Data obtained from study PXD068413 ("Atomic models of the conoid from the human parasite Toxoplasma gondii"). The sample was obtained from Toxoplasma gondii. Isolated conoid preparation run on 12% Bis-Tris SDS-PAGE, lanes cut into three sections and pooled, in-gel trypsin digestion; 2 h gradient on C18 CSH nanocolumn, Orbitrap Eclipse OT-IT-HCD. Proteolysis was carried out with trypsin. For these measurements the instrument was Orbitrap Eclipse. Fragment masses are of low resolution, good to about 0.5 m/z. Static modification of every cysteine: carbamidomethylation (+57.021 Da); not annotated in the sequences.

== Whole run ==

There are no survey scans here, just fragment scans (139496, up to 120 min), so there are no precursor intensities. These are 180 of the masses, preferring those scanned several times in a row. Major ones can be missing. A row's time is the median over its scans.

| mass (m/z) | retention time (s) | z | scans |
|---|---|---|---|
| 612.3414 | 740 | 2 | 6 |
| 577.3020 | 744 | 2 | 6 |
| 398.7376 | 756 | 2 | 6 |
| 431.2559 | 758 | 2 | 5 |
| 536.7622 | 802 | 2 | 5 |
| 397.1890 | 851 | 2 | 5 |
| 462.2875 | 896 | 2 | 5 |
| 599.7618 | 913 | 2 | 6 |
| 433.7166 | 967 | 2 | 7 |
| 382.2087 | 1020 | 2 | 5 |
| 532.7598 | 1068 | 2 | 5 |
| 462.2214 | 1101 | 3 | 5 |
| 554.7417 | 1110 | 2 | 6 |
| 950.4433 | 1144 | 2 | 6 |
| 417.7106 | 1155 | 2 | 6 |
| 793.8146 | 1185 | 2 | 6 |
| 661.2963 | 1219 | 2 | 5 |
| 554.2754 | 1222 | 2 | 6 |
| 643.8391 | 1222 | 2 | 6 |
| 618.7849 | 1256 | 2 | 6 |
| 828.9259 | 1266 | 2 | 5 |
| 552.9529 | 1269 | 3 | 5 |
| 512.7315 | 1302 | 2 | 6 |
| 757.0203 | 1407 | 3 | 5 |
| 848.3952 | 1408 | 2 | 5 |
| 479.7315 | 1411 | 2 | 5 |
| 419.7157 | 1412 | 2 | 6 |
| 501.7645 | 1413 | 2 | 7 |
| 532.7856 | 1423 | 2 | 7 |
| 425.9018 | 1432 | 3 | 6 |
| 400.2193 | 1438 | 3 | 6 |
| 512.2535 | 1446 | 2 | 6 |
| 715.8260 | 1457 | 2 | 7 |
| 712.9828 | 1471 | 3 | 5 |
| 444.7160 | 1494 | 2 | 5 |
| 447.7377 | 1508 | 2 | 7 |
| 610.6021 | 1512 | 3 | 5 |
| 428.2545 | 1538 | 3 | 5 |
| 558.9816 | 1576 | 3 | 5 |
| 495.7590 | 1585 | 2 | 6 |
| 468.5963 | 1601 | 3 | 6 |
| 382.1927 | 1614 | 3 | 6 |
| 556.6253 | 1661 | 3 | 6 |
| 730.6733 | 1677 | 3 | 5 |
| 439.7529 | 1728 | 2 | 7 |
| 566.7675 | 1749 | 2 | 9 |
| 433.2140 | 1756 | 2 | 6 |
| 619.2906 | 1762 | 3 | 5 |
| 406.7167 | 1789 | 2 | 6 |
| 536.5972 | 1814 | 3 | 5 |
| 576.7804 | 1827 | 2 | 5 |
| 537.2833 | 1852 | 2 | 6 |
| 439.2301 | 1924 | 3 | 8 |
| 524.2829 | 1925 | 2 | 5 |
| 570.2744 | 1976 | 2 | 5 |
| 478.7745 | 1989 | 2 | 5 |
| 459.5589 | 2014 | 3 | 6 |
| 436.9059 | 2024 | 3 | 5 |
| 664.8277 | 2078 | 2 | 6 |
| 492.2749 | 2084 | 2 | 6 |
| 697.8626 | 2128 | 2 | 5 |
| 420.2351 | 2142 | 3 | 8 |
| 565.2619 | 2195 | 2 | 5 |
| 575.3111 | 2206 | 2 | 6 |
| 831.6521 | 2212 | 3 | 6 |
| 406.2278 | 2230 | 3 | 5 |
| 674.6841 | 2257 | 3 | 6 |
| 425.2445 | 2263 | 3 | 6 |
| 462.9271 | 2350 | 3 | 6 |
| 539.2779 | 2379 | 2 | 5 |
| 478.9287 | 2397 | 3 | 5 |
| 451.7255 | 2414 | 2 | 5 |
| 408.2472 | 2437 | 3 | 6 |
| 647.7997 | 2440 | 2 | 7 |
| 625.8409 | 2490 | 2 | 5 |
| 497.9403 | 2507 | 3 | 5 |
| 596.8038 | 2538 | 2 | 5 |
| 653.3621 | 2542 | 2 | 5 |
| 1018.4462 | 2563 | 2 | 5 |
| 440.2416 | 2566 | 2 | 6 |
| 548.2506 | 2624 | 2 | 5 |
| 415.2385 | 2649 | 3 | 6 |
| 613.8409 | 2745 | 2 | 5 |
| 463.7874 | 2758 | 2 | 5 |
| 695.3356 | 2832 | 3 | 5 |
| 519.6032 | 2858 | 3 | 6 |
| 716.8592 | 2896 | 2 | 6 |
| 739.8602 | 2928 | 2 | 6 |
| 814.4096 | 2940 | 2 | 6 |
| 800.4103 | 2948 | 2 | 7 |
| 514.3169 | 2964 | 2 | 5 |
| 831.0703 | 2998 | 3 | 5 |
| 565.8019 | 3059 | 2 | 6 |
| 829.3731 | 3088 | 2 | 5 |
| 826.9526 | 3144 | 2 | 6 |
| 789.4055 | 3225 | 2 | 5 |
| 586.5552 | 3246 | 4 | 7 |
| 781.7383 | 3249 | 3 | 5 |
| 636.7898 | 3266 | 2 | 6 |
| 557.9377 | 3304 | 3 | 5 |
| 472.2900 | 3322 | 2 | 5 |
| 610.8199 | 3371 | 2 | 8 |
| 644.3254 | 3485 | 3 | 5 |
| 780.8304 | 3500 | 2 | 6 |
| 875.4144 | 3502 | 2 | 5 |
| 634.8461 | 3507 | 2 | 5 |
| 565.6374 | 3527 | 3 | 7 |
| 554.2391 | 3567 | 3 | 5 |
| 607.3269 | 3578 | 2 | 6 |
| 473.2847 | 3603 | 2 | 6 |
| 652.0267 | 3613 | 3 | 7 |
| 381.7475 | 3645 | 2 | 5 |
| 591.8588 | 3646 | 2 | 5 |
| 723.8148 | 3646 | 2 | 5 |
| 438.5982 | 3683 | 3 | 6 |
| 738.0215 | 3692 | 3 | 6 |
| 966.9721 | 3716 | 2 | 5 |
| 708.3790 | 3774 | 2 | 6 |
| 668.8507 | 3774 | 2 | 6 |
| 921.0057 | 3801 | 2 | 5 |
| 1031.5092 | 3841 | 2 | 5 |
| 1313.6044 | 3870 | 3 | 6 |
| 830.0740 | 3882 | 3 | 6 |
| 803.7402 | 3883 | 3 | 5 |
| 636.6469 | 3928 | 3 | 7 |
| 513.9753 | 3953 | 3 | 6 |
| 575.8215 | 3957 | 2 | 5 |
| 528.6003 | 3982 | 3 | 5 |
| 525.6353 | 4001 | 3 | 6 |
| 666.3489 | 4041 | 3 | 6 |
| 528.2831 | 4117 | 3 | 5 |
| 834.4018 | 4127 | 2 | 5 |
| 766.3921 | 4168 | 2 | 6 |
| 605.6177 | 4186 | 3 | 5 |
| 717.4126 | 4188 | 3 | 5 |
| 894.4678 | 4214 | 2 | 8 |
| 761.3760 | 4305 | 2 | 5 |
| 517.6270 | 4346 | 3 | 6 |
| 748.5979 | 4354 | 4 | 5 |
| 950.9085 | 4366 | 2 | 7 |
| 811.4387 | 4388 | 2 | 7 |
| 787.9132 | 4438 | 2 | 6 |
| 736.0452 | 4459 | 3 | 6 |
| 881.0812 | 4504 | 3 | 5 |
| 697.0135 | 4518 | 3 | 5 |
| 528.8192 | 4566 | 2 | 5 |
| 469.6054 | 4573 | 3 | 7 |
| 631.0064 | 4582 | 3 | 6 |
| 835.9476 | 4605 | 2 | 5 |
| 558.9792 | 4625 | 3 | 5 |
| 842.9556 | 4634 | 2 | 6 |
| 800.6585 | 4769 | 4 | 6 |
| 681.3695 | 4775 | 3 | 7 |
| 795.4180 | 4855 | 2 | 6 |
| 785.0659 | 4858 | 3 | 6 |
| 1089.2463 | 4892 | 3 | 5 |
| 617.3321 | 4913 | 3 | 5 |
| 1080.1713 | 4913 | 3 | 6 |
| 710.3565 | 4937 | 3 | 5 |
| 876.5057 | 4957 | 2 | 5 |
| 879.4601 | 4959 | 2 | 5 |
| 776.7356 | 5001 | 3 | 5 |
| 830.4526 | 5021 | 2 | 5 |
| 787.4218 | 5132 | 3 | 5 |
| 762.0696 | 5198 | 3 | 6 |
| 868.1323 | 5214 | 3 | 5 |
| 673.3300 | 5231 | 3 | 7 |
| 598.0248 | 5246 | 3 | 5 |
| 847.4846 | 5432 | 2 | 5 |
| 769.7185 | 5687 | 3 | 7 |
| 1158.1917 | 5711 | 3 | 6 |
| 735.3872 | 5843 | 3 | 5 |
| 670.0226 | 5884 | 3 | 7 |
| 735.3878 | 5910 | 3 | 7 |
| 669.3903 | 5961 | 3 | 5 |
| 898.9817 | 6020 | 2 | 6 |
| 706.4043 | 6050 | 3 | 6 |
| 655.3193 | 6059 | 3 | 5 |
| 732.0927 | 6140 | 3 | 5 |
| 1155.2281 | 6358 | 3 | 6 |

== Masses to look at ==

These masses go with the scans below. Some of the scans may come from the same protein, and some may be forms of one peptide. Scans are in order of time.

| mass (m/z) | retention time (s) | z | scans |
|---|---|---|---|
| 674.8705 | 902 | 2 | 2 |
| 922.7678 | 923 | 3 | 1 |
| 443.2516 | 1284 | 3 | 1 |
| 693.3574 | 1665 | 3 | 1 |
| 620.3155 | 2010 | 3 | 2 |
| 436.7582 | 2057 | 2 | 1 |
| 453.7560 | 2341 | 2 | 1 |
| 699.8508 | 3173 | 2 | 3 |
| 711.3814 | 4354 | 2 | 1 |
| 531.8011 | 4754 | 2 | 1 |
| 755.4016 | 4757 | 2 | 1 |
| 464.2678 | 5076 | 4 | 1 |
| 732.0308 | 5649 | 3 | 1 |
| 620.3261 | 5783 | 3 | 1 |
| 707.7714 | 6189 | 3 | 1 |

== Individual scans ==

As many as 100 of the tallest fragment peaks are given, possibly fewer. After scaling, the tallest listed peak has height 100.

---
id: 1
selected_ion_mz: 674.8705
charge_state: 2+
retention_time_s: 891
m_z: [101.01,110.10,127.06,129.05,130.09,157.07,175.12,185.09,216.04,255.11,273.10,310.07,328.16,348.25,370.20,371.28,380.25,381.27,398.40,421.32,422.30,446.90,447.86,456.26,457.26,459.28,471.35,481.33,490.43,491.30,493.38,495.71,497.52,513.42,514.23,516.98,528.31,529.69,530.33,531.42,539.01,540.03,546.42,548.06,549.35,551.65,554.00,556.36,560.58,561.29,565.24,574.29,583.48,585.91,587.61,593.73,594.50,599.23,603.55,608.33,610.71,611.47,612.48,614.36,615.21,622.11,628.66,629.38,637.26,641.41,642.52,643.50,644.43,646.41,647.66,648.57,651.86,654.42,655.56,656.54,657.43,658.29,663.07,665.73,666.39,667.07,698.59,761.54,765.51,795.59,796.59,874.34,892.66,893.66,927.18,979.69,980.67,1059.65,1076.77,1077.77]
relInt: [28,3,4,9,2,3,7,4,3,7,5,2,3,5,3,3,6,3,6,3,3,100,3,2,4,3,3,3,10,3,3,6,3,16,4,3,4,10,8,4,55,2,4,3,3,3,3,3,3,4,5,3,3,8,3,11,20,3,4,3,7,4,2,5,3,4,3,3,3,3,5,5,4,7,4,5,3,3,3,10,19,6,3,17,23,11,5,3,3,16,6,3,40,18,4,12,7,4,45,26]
Possible identities:
- GSQPSPPGKPLQR: near certain
Interpreted peaks: 127.06 -> b2-18 | 255.11 -> b3-18 | 370.20 -> b4 | 446.90 -> y8^2 | 457.26 -> b5 | 490.43 -> y9^2 | 513.42 -> y4 | 514.23 -> y4 M+1 | 539.01 -> y10^2 | 665.73 -> p-18^2 | 698.59 -> y6 | 795.59 -> y7 | 796.59 -> y7 M+1 | 892.66 -> y8 | 893.66 -> y8 M+1 | 979.69 -> y9 | 980.67 -> y9 M+1 | 1059.65 -> y10-17 | 1076.77 -> y10 | 1077.77 -> y10 M+1

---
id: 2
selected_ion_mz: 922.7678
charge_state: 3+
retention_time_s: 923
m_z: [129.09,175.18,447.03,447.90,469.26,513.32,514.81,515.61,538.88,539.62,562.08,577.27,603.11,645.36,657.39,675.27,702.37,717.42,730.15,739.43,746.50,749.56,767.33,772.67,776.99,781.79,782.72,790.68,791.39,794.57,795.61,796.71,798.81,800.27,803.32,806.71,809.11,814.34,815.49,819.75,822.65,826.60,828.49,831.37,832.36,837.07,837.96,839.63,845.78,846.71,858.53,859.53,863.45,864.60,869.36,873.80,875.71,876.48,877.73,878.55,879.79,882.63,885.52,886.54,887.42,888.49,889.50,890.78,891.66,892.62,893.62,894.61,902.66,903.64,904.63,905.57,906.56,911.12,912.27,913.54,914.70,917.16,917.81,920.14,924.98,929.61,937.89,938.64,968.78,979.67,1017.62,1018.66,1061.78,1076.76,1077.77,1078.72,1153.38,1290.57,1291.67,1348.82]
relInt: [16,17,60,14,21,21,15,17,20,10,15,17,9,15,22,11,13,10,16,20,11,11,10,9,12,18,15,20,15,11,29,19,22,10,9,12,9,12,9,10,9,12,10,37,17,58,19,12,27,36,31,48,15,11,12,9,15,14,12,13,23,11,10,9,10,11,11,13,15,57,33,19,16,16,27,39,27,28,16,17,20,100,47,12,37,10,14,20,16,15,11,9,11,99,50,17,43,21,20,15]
Against scan 1, this peptide measures about 1417.56 Da heavier. The peaks in common include scan 1's y4, y7, y8, y8^2, y9 and y10.
Possible identities:
- EEDRDGEGEGSEKGSQPSPPGKPLQR: near certain
Interpreted peaks: 175.18 -> y1 | 447.03 -> y8^2 | 513.32 -> y4 | 603.11 -> y11^2 | 645.36 -> b5 | 675.27 -> y13^2 | 702.37 -> b6 | 781.79 -> b15^2 | 795.61 -> y7 | 796.71 -> y7 M+1 | 814.34 -> b7-17 | 831.37 -> b7 | 832.36 -> b7 M+1 | 837.07 -> y24^3 or b16-18^2 | 846.71 -> y16^2 | 875.71 -> y17^2 | 888.49 -> b8 | 892.62 -> y8 | 893.62 -> y8 M+1 | 917.16 -> p-18^3 | 937.89 -> b18^2 | 968.78 -> y19^2 | 979.67 -> y9 | 1017.62 -> b9 | 1018.66 -> b9 M+1 | 1061.78 -> y21^2 | 1076.76 -> y10 | 1077.77 -> y10 M+1 | 1290.57 -> b12 | 1348.82 -> y13

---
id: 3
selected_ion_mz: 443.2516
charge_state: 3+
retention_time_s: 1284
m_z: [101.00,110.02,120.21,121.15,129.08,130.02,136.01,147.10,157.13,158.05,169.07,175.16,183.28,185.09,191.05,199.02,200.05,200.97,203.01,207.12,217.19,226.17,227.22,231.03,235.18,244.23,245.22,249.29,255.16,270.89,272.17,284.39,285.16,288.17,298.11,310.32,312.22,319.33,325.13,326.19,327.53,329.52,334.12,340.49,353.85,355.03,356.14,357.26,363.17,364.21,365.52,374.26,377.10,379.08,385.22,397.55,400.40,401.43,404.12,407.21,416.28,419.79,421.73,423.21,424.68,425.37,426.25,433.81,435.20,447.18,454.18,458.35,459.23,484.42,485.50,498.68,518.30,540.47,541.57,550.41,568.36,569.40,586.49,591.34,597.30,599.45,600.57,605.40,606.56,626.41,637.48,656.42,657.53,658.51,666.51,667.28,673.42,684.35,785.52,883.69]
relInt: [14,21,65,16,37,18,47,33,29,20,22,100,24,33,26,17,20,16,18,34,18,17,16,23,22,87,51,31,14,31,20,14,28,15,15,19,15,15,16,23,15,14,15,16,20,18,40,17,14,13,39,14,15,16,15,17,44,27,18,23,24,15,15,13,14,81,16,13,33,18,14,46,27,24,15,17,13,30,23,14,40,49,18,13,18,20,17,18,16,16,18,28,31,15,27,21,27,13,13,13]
Possible identities: no peptide assigned

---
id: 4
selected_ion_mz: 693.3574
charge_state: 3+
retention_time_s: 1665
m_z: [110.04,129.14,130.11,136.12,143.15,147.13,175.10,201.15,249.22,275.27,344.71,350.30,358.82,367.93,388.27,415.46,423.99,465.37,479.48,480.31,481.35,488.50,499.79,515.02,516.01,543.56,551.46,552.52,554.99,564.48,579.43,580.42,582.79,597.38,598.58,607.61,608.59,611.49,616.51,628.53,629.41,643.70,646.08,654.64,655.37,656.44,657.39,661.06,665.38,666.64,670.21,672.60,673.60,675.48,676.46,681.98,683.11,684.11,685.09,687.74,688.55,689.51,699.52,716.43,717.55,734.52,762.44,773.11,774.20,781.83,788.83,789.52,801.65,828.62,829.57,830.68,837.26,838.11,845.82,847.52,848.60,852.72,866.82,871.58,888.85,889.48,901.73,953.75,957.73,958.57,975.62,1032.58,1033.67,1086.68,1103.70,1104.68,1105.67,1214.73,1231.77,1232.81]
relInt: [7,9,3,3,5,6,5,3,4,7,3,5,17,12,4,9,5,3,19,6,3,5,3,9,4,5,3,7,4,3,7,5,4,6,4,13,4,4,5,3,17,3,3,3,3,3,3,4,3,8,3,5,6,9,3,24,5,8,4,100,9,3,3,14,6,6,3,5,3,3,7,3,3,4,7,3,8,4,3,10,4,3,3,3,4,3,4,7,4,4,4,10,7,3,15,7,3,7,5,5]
Possible identities:
- M[+15.9949]ISDEALAKKQMHQYIR: toss-up
- VTDPTDFAQGCQVTAVLKK: long shot
Interpreted peaks (best match): 136.12 -> Y immonium | 358.82 -> y5^2 | 415.46 -> b8-18^2 | 479.48 -> b9-18^2 | 579.43 -> y4 | 607.61 -> b11-18^2 or y9-18^2 | 681.98 -> b12^2 | 687.74 -> p-18^3 | 716.43 -> y5 | 717.55 -> y5 M+1 | 847.52 -> y6 or b8 | 1103.70 -> y8 or b10

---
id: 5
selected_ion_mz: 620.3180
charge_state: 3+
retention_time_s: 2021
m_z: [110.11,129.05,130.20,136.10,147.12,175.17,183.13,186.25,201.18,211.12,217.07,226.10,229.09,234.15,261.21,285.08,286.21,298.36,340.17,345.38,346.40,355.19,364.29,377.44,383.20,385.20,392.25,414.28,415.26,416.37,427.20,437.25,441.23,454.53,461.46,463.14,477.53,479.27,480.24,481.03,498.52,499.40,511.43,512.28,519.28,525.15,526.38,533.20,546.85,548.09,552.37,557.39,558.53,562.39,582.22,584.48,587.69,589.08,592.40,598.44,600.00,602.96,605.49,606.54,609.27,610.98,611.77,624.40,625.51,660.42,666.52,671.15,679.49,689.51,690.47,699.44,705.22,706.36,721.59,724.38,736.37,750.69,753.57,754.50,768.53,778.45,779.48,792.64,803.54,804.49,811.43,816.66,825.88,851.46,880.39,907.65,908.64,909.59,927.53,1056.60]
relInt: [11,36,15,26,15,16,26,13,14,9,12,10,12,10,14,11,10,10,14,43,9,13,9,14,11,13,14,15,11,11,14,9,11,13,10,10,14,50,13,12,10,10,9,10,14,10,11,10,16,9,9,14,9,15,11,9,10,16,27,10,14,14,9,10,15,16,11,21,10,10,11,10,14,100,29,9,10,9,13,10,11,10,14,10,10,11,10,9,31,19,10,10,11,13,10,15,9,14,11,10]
Possible identities:
- GKVEPLESSENPISGTSK: near certain
Interpreted peaks: 129.05 -> y1-18 | 147.12 -> y1 | 186.25 -> b2 | 234.15 -> y2 | 345.38 -> y7^2 | 377.44 -> b7^2 | 392.25 -> y4 | 414.28 -> b4 | 479.27 -> y5 | 480.24 -> y5 M+1 | 511.43 -> b5 | 592.40 -> y6 | 624.40 -> b6 | 625.51 -> b6 M+1 | 689.51 -> y7 | 690.47 -> y7 M+1 | 803.54 -> y8 | 804.49 -> y8 M+1 | 927.53 -> b9 | 1056.60 -> b10

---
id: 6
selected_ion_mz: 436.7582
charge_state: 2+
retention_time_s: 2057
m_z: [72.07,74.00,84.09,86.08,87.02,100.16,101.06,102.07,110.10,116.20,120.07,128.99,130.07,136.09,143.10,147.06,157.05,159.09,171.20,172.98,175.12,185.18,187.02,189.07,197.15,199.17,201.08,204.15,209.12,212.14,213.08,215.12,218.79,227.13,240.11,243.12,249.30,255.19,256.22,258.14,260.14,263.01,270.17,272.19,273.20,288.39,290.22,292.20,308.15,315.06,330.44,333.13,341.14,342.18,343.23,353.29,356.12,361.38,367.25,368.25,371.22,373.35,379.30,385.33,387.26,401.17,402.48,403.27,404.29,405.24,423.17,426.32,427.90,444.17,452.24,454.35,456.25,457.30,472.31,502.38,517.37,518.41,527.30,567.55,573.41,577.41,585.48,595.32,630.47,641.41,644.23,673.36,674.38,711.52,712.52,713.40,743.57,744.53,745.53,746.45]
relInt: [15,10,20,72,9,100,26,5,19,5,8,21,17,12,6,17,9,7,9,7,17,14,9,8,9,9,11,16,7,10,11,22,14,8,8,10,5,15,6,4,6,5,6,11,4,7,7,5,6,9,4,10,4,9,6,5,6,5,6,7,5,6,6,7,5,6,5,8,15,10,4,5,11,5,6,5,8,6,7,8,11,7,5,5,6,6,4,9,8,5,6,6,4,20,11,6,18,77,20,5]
Possible identities:
- ELLLAEGK: near certain
Interpreted peaks: 86.08 -> L/I immonium | 147.06 -> y1 | 204.15 -> y2 | 215.12 -> a2 | 243.12 -> b2 | 333.13 -> y3 | 387.26 -> y4-17 | 404.29 -> y4 | 427.90 -> p-18^2 | 517.37 -> y5 | 630.47 -> y6 | 743.57 -> y7

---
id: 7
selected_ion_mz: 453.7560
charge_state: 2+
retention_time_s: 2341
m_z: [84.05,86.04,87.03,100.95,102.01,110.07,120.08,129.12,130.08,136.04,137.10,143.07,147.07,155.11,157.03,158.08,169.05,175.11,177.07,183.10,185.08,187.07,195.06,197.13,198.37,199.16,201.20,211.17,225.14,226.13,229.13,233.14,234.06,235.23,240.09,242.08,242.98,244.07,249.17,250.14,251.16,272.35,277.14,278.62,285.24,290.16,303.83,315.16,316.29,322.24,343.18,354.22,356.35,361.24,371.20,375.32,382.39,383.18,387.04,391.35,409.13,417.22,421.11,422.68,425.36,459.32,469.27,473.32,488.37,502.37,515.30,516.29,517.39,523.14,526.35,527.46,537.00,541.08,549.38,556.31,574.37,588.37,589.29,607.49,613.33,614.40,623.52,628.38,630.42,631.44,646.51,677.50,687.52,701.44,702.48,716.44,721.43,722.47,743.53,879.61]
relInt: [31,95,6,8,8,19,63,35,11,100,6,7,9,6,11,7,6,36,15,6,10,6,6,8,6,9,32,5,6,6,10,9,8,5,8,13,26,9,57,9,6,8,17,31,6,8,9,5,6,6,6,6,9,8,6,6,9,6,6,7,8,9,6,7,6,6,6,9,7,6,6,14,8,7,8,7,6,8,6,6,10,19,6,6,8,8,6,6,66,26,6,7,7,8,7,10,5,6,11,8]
Possible identities:
- YINVLER: very likely
Interpreted peaks: 86.04 -> L/I immonium | 157.03 -> y1-18 | 175.11 -> y1 | 249.17 -> a2 | 277.14 -> b2 | 417.22 -> y3 | 473.32 -> b4-17 | 516.29 -> y4 | 613.33 -> y5-17 | 630.42 -> y5 | 631.44 -> y5 M+1 | 743.53 -> y6

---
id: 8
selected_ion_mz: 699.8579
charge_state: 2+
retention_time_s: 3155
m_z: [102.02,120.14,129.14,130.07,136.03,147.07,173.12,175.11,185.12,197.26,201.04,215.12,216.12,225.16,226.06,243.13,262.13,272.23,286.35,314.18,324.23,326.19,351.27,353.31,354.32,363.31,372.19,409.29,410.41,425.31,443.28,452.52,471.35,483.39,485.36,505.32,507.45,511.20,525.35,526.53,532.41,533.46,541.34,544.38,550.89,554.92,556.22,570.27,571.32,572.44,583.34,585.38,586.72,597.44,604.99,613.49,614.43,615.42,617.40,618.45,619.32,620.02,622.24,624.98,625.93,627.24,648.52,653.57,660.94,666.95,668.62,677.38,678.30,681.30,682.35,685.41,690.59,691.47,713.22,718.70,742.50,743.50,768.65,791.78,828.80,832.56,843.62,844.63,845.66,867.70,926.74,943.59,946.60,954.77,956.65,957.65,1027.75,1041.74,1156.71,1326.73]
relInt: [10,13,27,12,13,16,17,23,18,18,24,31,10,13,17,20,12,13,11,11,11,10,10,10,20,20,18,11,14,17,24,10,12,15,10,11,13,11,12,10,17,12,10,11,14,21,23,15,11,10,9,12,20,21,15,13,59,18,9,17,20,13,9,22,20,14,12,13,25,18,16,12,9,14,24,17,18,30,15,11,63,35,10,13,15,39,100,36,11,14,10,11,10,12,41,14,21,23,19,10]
Possible identities:
- ELEAERGREGPR: near certain
Interpreted peaks: 102.02 -> a1 | 175.11 -> y1 | 215.12 -> a2 | 225.16 -> b2-18 | 243.13 -> b2 | 272.23 -> y2 | 354.32 -> b3-18 | 372.19 -> b3 | 425.31 -> b4-18 | 443.28 -> b4 | 544.38 -> a5 | 614.43 -> y5 | 615.42 -> y5 M+1 | 956.65 -> y8 | 957.65 -> y8 M+1 | 1027.75 -> y9 | 1156.71 -> y10

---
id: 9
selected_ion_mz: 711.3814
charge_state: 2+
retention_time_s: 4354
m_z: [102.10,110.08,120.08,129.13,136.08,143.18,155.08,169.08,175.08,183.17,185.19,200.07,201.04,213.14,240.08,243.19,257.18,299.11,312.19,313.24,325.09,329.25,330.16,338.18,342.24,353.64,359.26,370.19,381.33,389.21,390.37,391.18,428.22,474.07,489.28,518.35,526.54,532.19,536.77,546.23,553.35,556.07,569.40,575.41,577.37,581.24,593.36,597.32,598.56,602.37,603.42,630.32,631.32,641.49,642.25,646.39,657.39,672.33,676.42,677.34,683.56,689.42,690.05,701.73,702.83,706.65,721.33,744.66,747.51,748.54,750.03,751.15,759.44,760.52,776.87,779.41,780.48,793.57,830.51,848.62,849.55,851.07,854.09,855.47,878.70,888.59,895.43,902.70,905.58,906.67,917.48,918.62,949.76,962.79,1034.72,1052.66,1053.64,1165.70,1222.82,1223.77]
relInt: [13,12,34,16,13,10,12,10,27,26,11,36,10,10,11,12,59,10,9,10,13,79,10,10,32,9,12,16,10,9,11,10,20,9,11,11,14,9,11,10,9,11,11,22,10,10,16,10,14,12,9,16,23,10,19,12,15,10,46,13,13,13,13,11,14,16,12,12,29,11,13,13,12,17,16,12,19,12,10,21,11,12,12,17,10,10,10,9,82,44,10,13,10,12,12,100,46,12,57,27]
Possible identities:
- AQGLFGTATFVPGR: near certain
Interpreted peaks: 120.08 -> F immonium | 175.08 -> y1 | 183.17 -> b2-17 | 200.07 -> b2 | 240.08 -> b3-17 | 257.18 -> b3 | 312.19 -> y3-17 | 329.25 -> y3 | 342.24 -> a4 | 370.19 -> b4 | 428.22 -> y4 | 489.28 -> a5 | 575.41 -> y5 | 657.39 -> b7-18 | 676.42 -> y6 | 677.34 -> y6 M+1 | 747.51 -> y7 | 748.54 -> y7 M+1 | 830.51 -> b9-17 or y8-18 | 848.62 -> y8 | 849.55 -> y8 M+1 | 905.58 -> y9 | 906.67 -> y9 M+1 | 1052.66 -> y10 | 1053.64 -> y10 M+1 | 1165.70 -> y11 | 1222.82 -> y12 | 1223.77 -> y12 M+1

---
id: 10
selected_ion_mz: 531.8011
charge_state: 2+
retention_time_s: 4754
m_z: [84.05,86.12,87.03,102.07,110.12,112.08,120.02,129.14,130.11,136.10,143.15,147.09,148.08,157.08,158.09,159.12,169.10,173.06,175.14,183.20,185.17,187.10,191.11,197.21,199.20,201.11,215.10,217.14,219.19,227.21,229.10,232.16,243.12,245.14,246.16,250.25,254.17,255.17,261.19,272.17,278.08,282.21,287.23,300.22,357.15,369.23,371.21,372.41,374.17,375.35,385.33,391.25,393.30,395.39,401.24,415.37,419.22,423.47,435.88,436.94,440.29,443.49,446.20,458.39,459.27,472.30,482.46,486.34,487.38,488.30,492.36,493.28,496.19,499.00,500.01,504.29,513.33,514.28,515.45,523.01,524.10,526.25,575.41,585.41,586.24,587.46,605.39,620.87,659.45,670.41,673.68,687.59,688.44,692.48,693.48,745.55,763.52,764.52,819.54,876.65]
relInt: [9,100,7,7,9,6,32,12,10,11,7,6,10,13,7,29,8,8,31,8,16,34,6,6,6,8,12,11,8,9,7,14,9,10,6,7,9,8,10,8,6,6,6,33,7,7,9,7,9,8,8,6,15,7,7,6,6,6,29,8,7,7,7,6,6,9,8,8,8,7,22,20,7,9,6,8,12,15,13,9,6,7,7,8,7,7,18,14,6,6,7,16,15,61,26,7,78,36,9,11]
Possible identities:
- DALASLVFAR: near certain
Interpreted peaks: 86.12 -> L/I immonium | 120.02 -> F immonium | 157.08 -> y1-18 | 159.12 -> a2 | 169.10 -> b2-18 | 175.14 -> y1 | 187.10 -> b2 | 272.17 -> a3 | 282.21 -> b3-18 | 300.22 -> b3 | 371.21 -> b4 | 393.30 -> y3 | 440.29 -> b5-18 | 458.39 -> b5 | 492.36 -> y4 | 523.01 -> p-18^2 | 605.39 -> y5 | 670.41 -> b7 | 692.48 -> y6 | 693.48 -> y6 M+1 | 745.55 -> y7-18 | 763.52 -> y7 | 764.52 -> y7 M+1 | 876.65 -> y8

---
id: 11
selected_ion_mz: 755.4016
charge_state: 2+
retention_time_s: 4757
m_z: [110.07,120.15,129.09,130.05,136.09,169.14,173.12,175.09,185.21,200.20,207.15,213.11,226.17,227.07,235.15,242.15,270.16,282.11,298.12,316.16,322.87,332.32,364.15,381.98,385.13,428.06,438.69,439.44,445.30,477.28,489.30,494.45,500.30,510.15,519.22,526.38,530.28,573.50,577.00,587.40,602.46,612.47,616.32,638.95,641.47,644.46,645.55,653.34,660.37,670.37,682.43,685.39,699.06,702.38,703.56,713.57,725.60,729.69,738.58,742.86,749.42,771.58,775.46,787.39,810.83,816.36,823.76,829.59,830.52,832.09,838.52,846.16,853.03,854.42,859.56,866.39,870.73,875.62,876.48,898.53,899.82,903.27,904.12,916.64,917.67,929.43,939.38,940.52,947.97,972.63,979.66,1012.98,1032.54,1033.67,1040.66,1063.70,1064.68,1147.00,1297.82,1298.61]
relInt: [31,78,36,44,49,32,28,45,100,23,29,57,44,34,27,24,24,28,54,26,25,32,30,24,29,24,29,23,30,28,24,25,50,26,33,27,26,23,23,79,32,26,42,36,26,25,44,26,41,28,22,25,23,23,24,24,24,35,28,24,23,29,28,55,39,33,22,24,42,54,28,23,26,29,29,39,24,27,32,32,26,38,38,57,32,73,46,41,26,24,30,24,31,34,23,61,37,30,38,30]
Possible identities:
- IVSFFESLSPAANK: near certain
Interpreted peaks: 120.15 -> F immonium | 185.21 -> a2 | 213.11 -> b2 | 332.32 -> y3 | 500.30 -> y5 | 587.40 -> y6 | 699.06 -> y13^2 | 787.39 -> y8 | 916.64 -> y9 | 917.67 -> y9 M+1 | 1063.70 -> y10 | 1064.68 -> y10 M+1 | 1297.82 -> y12

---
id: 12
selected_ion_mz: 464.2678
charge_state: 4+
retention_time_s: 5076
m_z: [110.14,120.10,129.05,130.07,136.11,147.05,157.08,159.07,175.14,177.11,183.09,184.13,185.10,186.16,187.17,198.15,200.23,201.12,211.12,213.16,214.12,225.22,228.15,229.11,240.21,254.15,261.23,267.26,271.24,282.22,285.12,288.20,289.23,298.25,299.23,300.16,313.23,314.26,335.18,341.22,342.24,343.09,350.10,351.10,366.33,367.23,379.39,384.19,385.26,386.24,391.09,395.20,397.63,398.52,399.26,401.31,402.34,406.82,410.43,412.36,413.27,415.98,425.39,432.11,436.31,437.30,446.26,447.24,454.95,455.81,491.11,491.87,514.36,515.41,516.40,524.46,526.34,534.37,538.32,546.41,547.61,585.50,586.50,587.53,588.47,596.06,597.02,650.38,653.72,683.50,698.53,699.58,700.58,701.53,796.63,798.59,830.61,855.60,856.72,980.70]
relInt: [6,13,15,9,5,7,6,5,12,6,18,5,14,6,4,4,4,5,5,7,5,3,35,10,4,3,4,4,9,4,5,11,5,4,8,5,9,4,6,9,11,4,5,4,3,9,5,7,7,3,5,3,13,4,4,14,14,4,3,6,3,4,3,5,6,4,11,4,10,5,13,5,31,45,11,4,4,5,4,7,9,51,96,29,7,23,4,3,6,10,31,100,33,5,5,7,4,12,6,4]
Possible identities:
- ASGFSVDPLALLHASLKK: near certain
Interpreted peaks: 110.14 -> H immonium | 120.10 -> F immonium | 129.05 -> y1-18 | 147.05 -> y1 | 159.07 -> b2 | 342.24 -> y6^2 | 397.63 -> y11^3 | 491.11 -> y9^2 | 546.41 -> y5 | 547.61 -> y10^2 | 586.50 -> b12^2 | 596.06 -> y11^2 | 683.50 -> y6 | 796.63 -> y7 | 980.70 -> y9

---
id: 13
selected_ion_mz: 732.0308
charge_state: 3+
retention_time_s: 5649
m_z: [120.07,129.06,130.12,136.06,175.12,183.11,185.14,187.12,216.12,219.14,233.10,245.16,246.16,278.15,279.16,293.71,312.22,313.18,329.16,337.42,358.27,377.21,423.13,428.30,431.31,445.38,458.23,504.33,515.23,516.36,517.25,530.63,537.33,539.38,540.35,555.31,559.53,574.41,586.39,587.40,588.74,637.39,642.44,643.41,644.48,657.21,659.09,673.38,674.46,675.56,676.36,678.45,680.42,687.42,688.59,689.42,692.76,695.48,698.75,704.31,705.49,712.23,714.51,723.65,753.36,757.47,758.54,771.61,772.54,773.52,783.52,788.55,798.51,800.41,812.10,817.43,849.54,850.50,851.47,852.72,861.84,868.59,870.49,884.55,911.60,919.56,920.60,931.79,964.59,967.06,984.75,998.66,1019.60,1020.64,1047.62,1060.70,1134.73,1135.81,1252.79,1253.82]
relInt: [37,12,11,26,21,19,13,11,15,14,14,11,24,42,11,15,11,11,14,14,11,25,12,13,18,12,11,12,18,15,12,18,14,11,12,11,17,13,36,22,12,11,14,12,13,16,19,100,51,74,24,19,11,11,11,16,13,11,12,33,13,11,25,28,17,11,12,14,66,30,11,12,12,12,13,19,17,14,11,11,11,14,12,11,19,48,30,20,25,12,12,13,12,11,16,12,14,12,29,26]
Possible identities:
- YNVVDLLENSQFVSPQDAR: near certain
Interpreted peaks: 120.07 -> F immonium | 136.06 -> Y immonium | 175.12 -> y1 | 246.16 -> y2 | 278.15 -> b2 | 377.21 -> b3 | 458.23 -> b4-18 | 574.41 -> b10^2 | 586.39 -> y5 | 673.38 -> y6 | 674.46 -> y6 M+1 | 689.42 -> y12^2 | 704.31 -> b6 | 705.49 -> b6 M+1 | 772.54 -> y7 | 773.52 -> y7 M+1 | 800.41 -> b7-17 | 817.43 -> b7 | 919.56 -> y8 | 920.60 -> y8 M+1 | 1047.62 -> y9

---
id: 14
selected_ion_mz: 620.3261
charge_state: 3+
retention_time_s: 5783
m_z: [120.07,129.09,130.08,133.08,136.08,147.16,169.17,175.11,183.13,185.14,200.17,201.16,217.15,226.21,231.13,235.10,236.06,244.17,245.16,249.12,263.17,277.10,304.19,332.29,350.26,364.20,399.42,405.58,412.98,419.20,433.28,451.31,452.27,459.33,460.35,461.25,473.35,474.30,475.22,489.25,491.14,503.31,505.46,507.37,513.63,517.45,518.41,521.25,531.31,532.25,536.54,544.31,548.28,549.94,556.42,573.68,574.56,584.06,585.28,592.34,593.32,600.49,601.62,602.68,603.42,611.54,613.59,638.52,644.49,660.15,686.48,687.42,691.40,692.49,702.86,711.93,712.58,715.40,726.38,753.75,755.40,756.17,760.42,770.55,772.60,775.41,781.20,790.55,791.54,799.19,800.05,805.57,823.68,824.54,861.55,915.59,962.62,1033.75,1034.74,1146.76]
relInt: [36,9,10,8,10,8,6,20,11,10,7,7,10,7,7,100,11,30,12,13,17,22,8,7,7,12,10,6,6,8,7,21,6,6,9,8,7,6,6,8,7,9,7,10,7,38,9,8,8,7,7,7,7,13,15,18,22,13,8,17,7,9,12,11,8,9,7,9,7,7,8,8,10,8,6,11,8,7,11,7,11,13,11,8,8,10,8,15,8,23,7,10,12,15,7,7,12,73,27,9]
Possible identities:
- DFSSFEIPLHLISEPK: near certain
Interpreted peaks: 120.07 -> F immonium | 147.16 -> y1 | 226.21 -> y2-18 | 235.10 -> a2 | 244.17 -> y2 | 263.17 -> b2 | 332.29 -> b3-18 | 350.26 -> b3 | 419.20 -> b4-18 | 460.35 -> y4 | 517.45 -> y9^2 | 556.42 -> y5-17 or a5 | 638.52 -> y11^2 | 686.48 -> y6 | 711.93 -> y12^2 | 755.40 -> y13^2 | 799.19 -> y14^2 | 805.57 -> y7-18 | 823.68 -> y7 | 1033.75 -> y9 | 1034.74 -> y9 M+1 | 1146.76 -> y10

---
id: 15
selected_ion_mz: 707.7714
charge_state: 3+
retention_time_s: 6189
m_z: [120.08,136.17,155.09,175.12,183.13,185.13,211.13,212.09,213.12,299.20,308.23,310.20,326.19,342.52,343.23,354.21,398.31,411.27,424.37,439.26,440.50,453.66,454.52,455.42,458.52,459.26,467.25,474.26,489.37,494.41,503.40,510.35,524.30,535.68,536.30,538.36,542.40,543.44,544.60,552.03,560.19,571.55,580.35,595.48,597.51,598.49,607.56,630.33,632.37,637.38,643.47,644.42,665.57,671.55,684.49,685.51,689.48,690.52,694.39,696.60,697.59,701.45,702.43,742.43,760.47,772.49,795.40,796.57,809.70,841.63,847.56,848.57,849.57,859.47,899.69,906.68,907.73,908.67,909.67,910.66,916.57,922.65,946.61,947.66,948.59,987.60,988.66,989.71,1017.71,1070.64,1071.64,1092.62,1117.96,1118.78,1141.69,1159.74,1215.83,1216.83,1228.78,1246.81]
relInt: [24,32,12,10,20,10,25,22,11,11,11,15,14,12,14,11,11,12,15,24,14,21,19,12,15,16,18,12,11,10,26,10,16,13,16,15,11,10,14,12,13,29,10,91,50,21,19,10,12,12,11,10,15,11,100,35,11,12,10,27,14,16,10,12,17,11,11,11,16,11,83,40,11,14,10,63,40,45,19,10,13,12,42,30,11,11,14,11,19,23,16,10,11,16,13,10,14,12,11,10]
Possible identities:
- VIAIHNM[+15.9949]LPPLPLVPVLLR: near certain
Interpreted peaks: 175.12 -> y1 | 398.31 -> b7^2 | 503.40 -> b9^2 | 510.35 -> y9^2 | 552.03 -> b10^2 | 597.51 -> y5 | 598.49 -> y5 M+1 | 607.56 -> y11^2 | 696.60 -> y6 | 697.59 -> y6 M+1 | 795.40 -> b7 | 809.70 -> y7 | 906.68 -> y8 | 907.73 -> y8 M+1 | 908.67 -> b8 | 909.67 -> b8 M+1 | 1215.83 -> b11 | 1216.83 -> b11 M+1

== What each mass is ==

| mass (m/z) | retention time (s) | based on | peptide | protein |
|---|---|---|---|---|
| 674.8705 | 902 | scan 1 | GSQPSPPGKPLQR | Uncharacterized protein (A0A7J6K1N3) |
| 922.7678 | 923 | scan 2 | EEDRDGEGEGSEKGSQPSPPGKPLQR | Uncharacterized protein (A0A7J6K1N3) |
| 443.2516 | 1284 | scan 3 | not assigned | - |
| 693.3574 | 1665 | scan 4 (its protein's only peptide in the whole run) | M[+15.9949]ISDEALAKKQMHQYIR (uncertain) | Uncharacterized protein (S8FC57), if the peptide is right (rests on one peptide) |
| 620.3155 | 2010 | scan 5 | GKVEPLESSENPISGTSK | Arabinogalactan protein, putative (S8EWD4) |
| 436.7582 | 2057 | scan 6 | ELLLAEGK | Cwf21 protein (S8F6P8) |
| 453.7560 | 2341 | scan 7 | YINVLER | CDC73 |
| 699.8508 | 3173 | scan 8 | ELEAERGREGPR | Cwf21 protein (S8F6P8) |
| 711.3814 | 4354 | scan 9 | AQGLFGTATFVPGR | Cwf21 protein (S8F6P8) |
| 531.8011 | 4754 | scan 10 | DALASLVFAR | CDC73 |
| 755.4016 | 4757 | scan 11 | IVSFFESLSPAANK | CDC73 |
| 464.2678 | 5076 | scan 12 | ASGFSVDPLALLHASLKK | CDC73 |
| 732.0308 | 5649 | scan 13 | YNVVDLLENSQFVSPQDAR | CDC73 |
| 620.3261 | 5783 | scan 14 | DFSSFEIPLHLISEPK | Arabinogalactan protein, putative (S8EWD4) |
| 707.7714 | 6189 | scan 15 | VIAIHNM[+15.9949]LPPLPLVPVLLR | RNA recognition motif-containing protein (S8GI31) |

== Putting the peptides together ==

- Scans 1 and 2: 2 peptides of Uncharacterized protein (TGRH88_068970, A0A7J6K1N3). These scans cover residues 82-107 of its 131 residues.
- Scans 5 and 14: 2 peptides of Arabinogalactan protein, putative (TGME49_265020, S8EWD4). These scans cover residues 70-85 and 98-115 of its 293 residues.
- Scans 6, 8 and 9: 3 peptides of Cwf21 protein (TGME49_282140, S8F6P8). These scans cover residues 76-83, 116-129 and 301-312 of its 669 residues.
- Scans 7, 10, 11, 12 and 13: 5 peptides of RNA polymerase II accessory factor CDC73 (CDC73, A0A125YTY4). These scans cover residues 44-61, 132-138, 141-154, 324-333 and 466-484 of its 720 residues.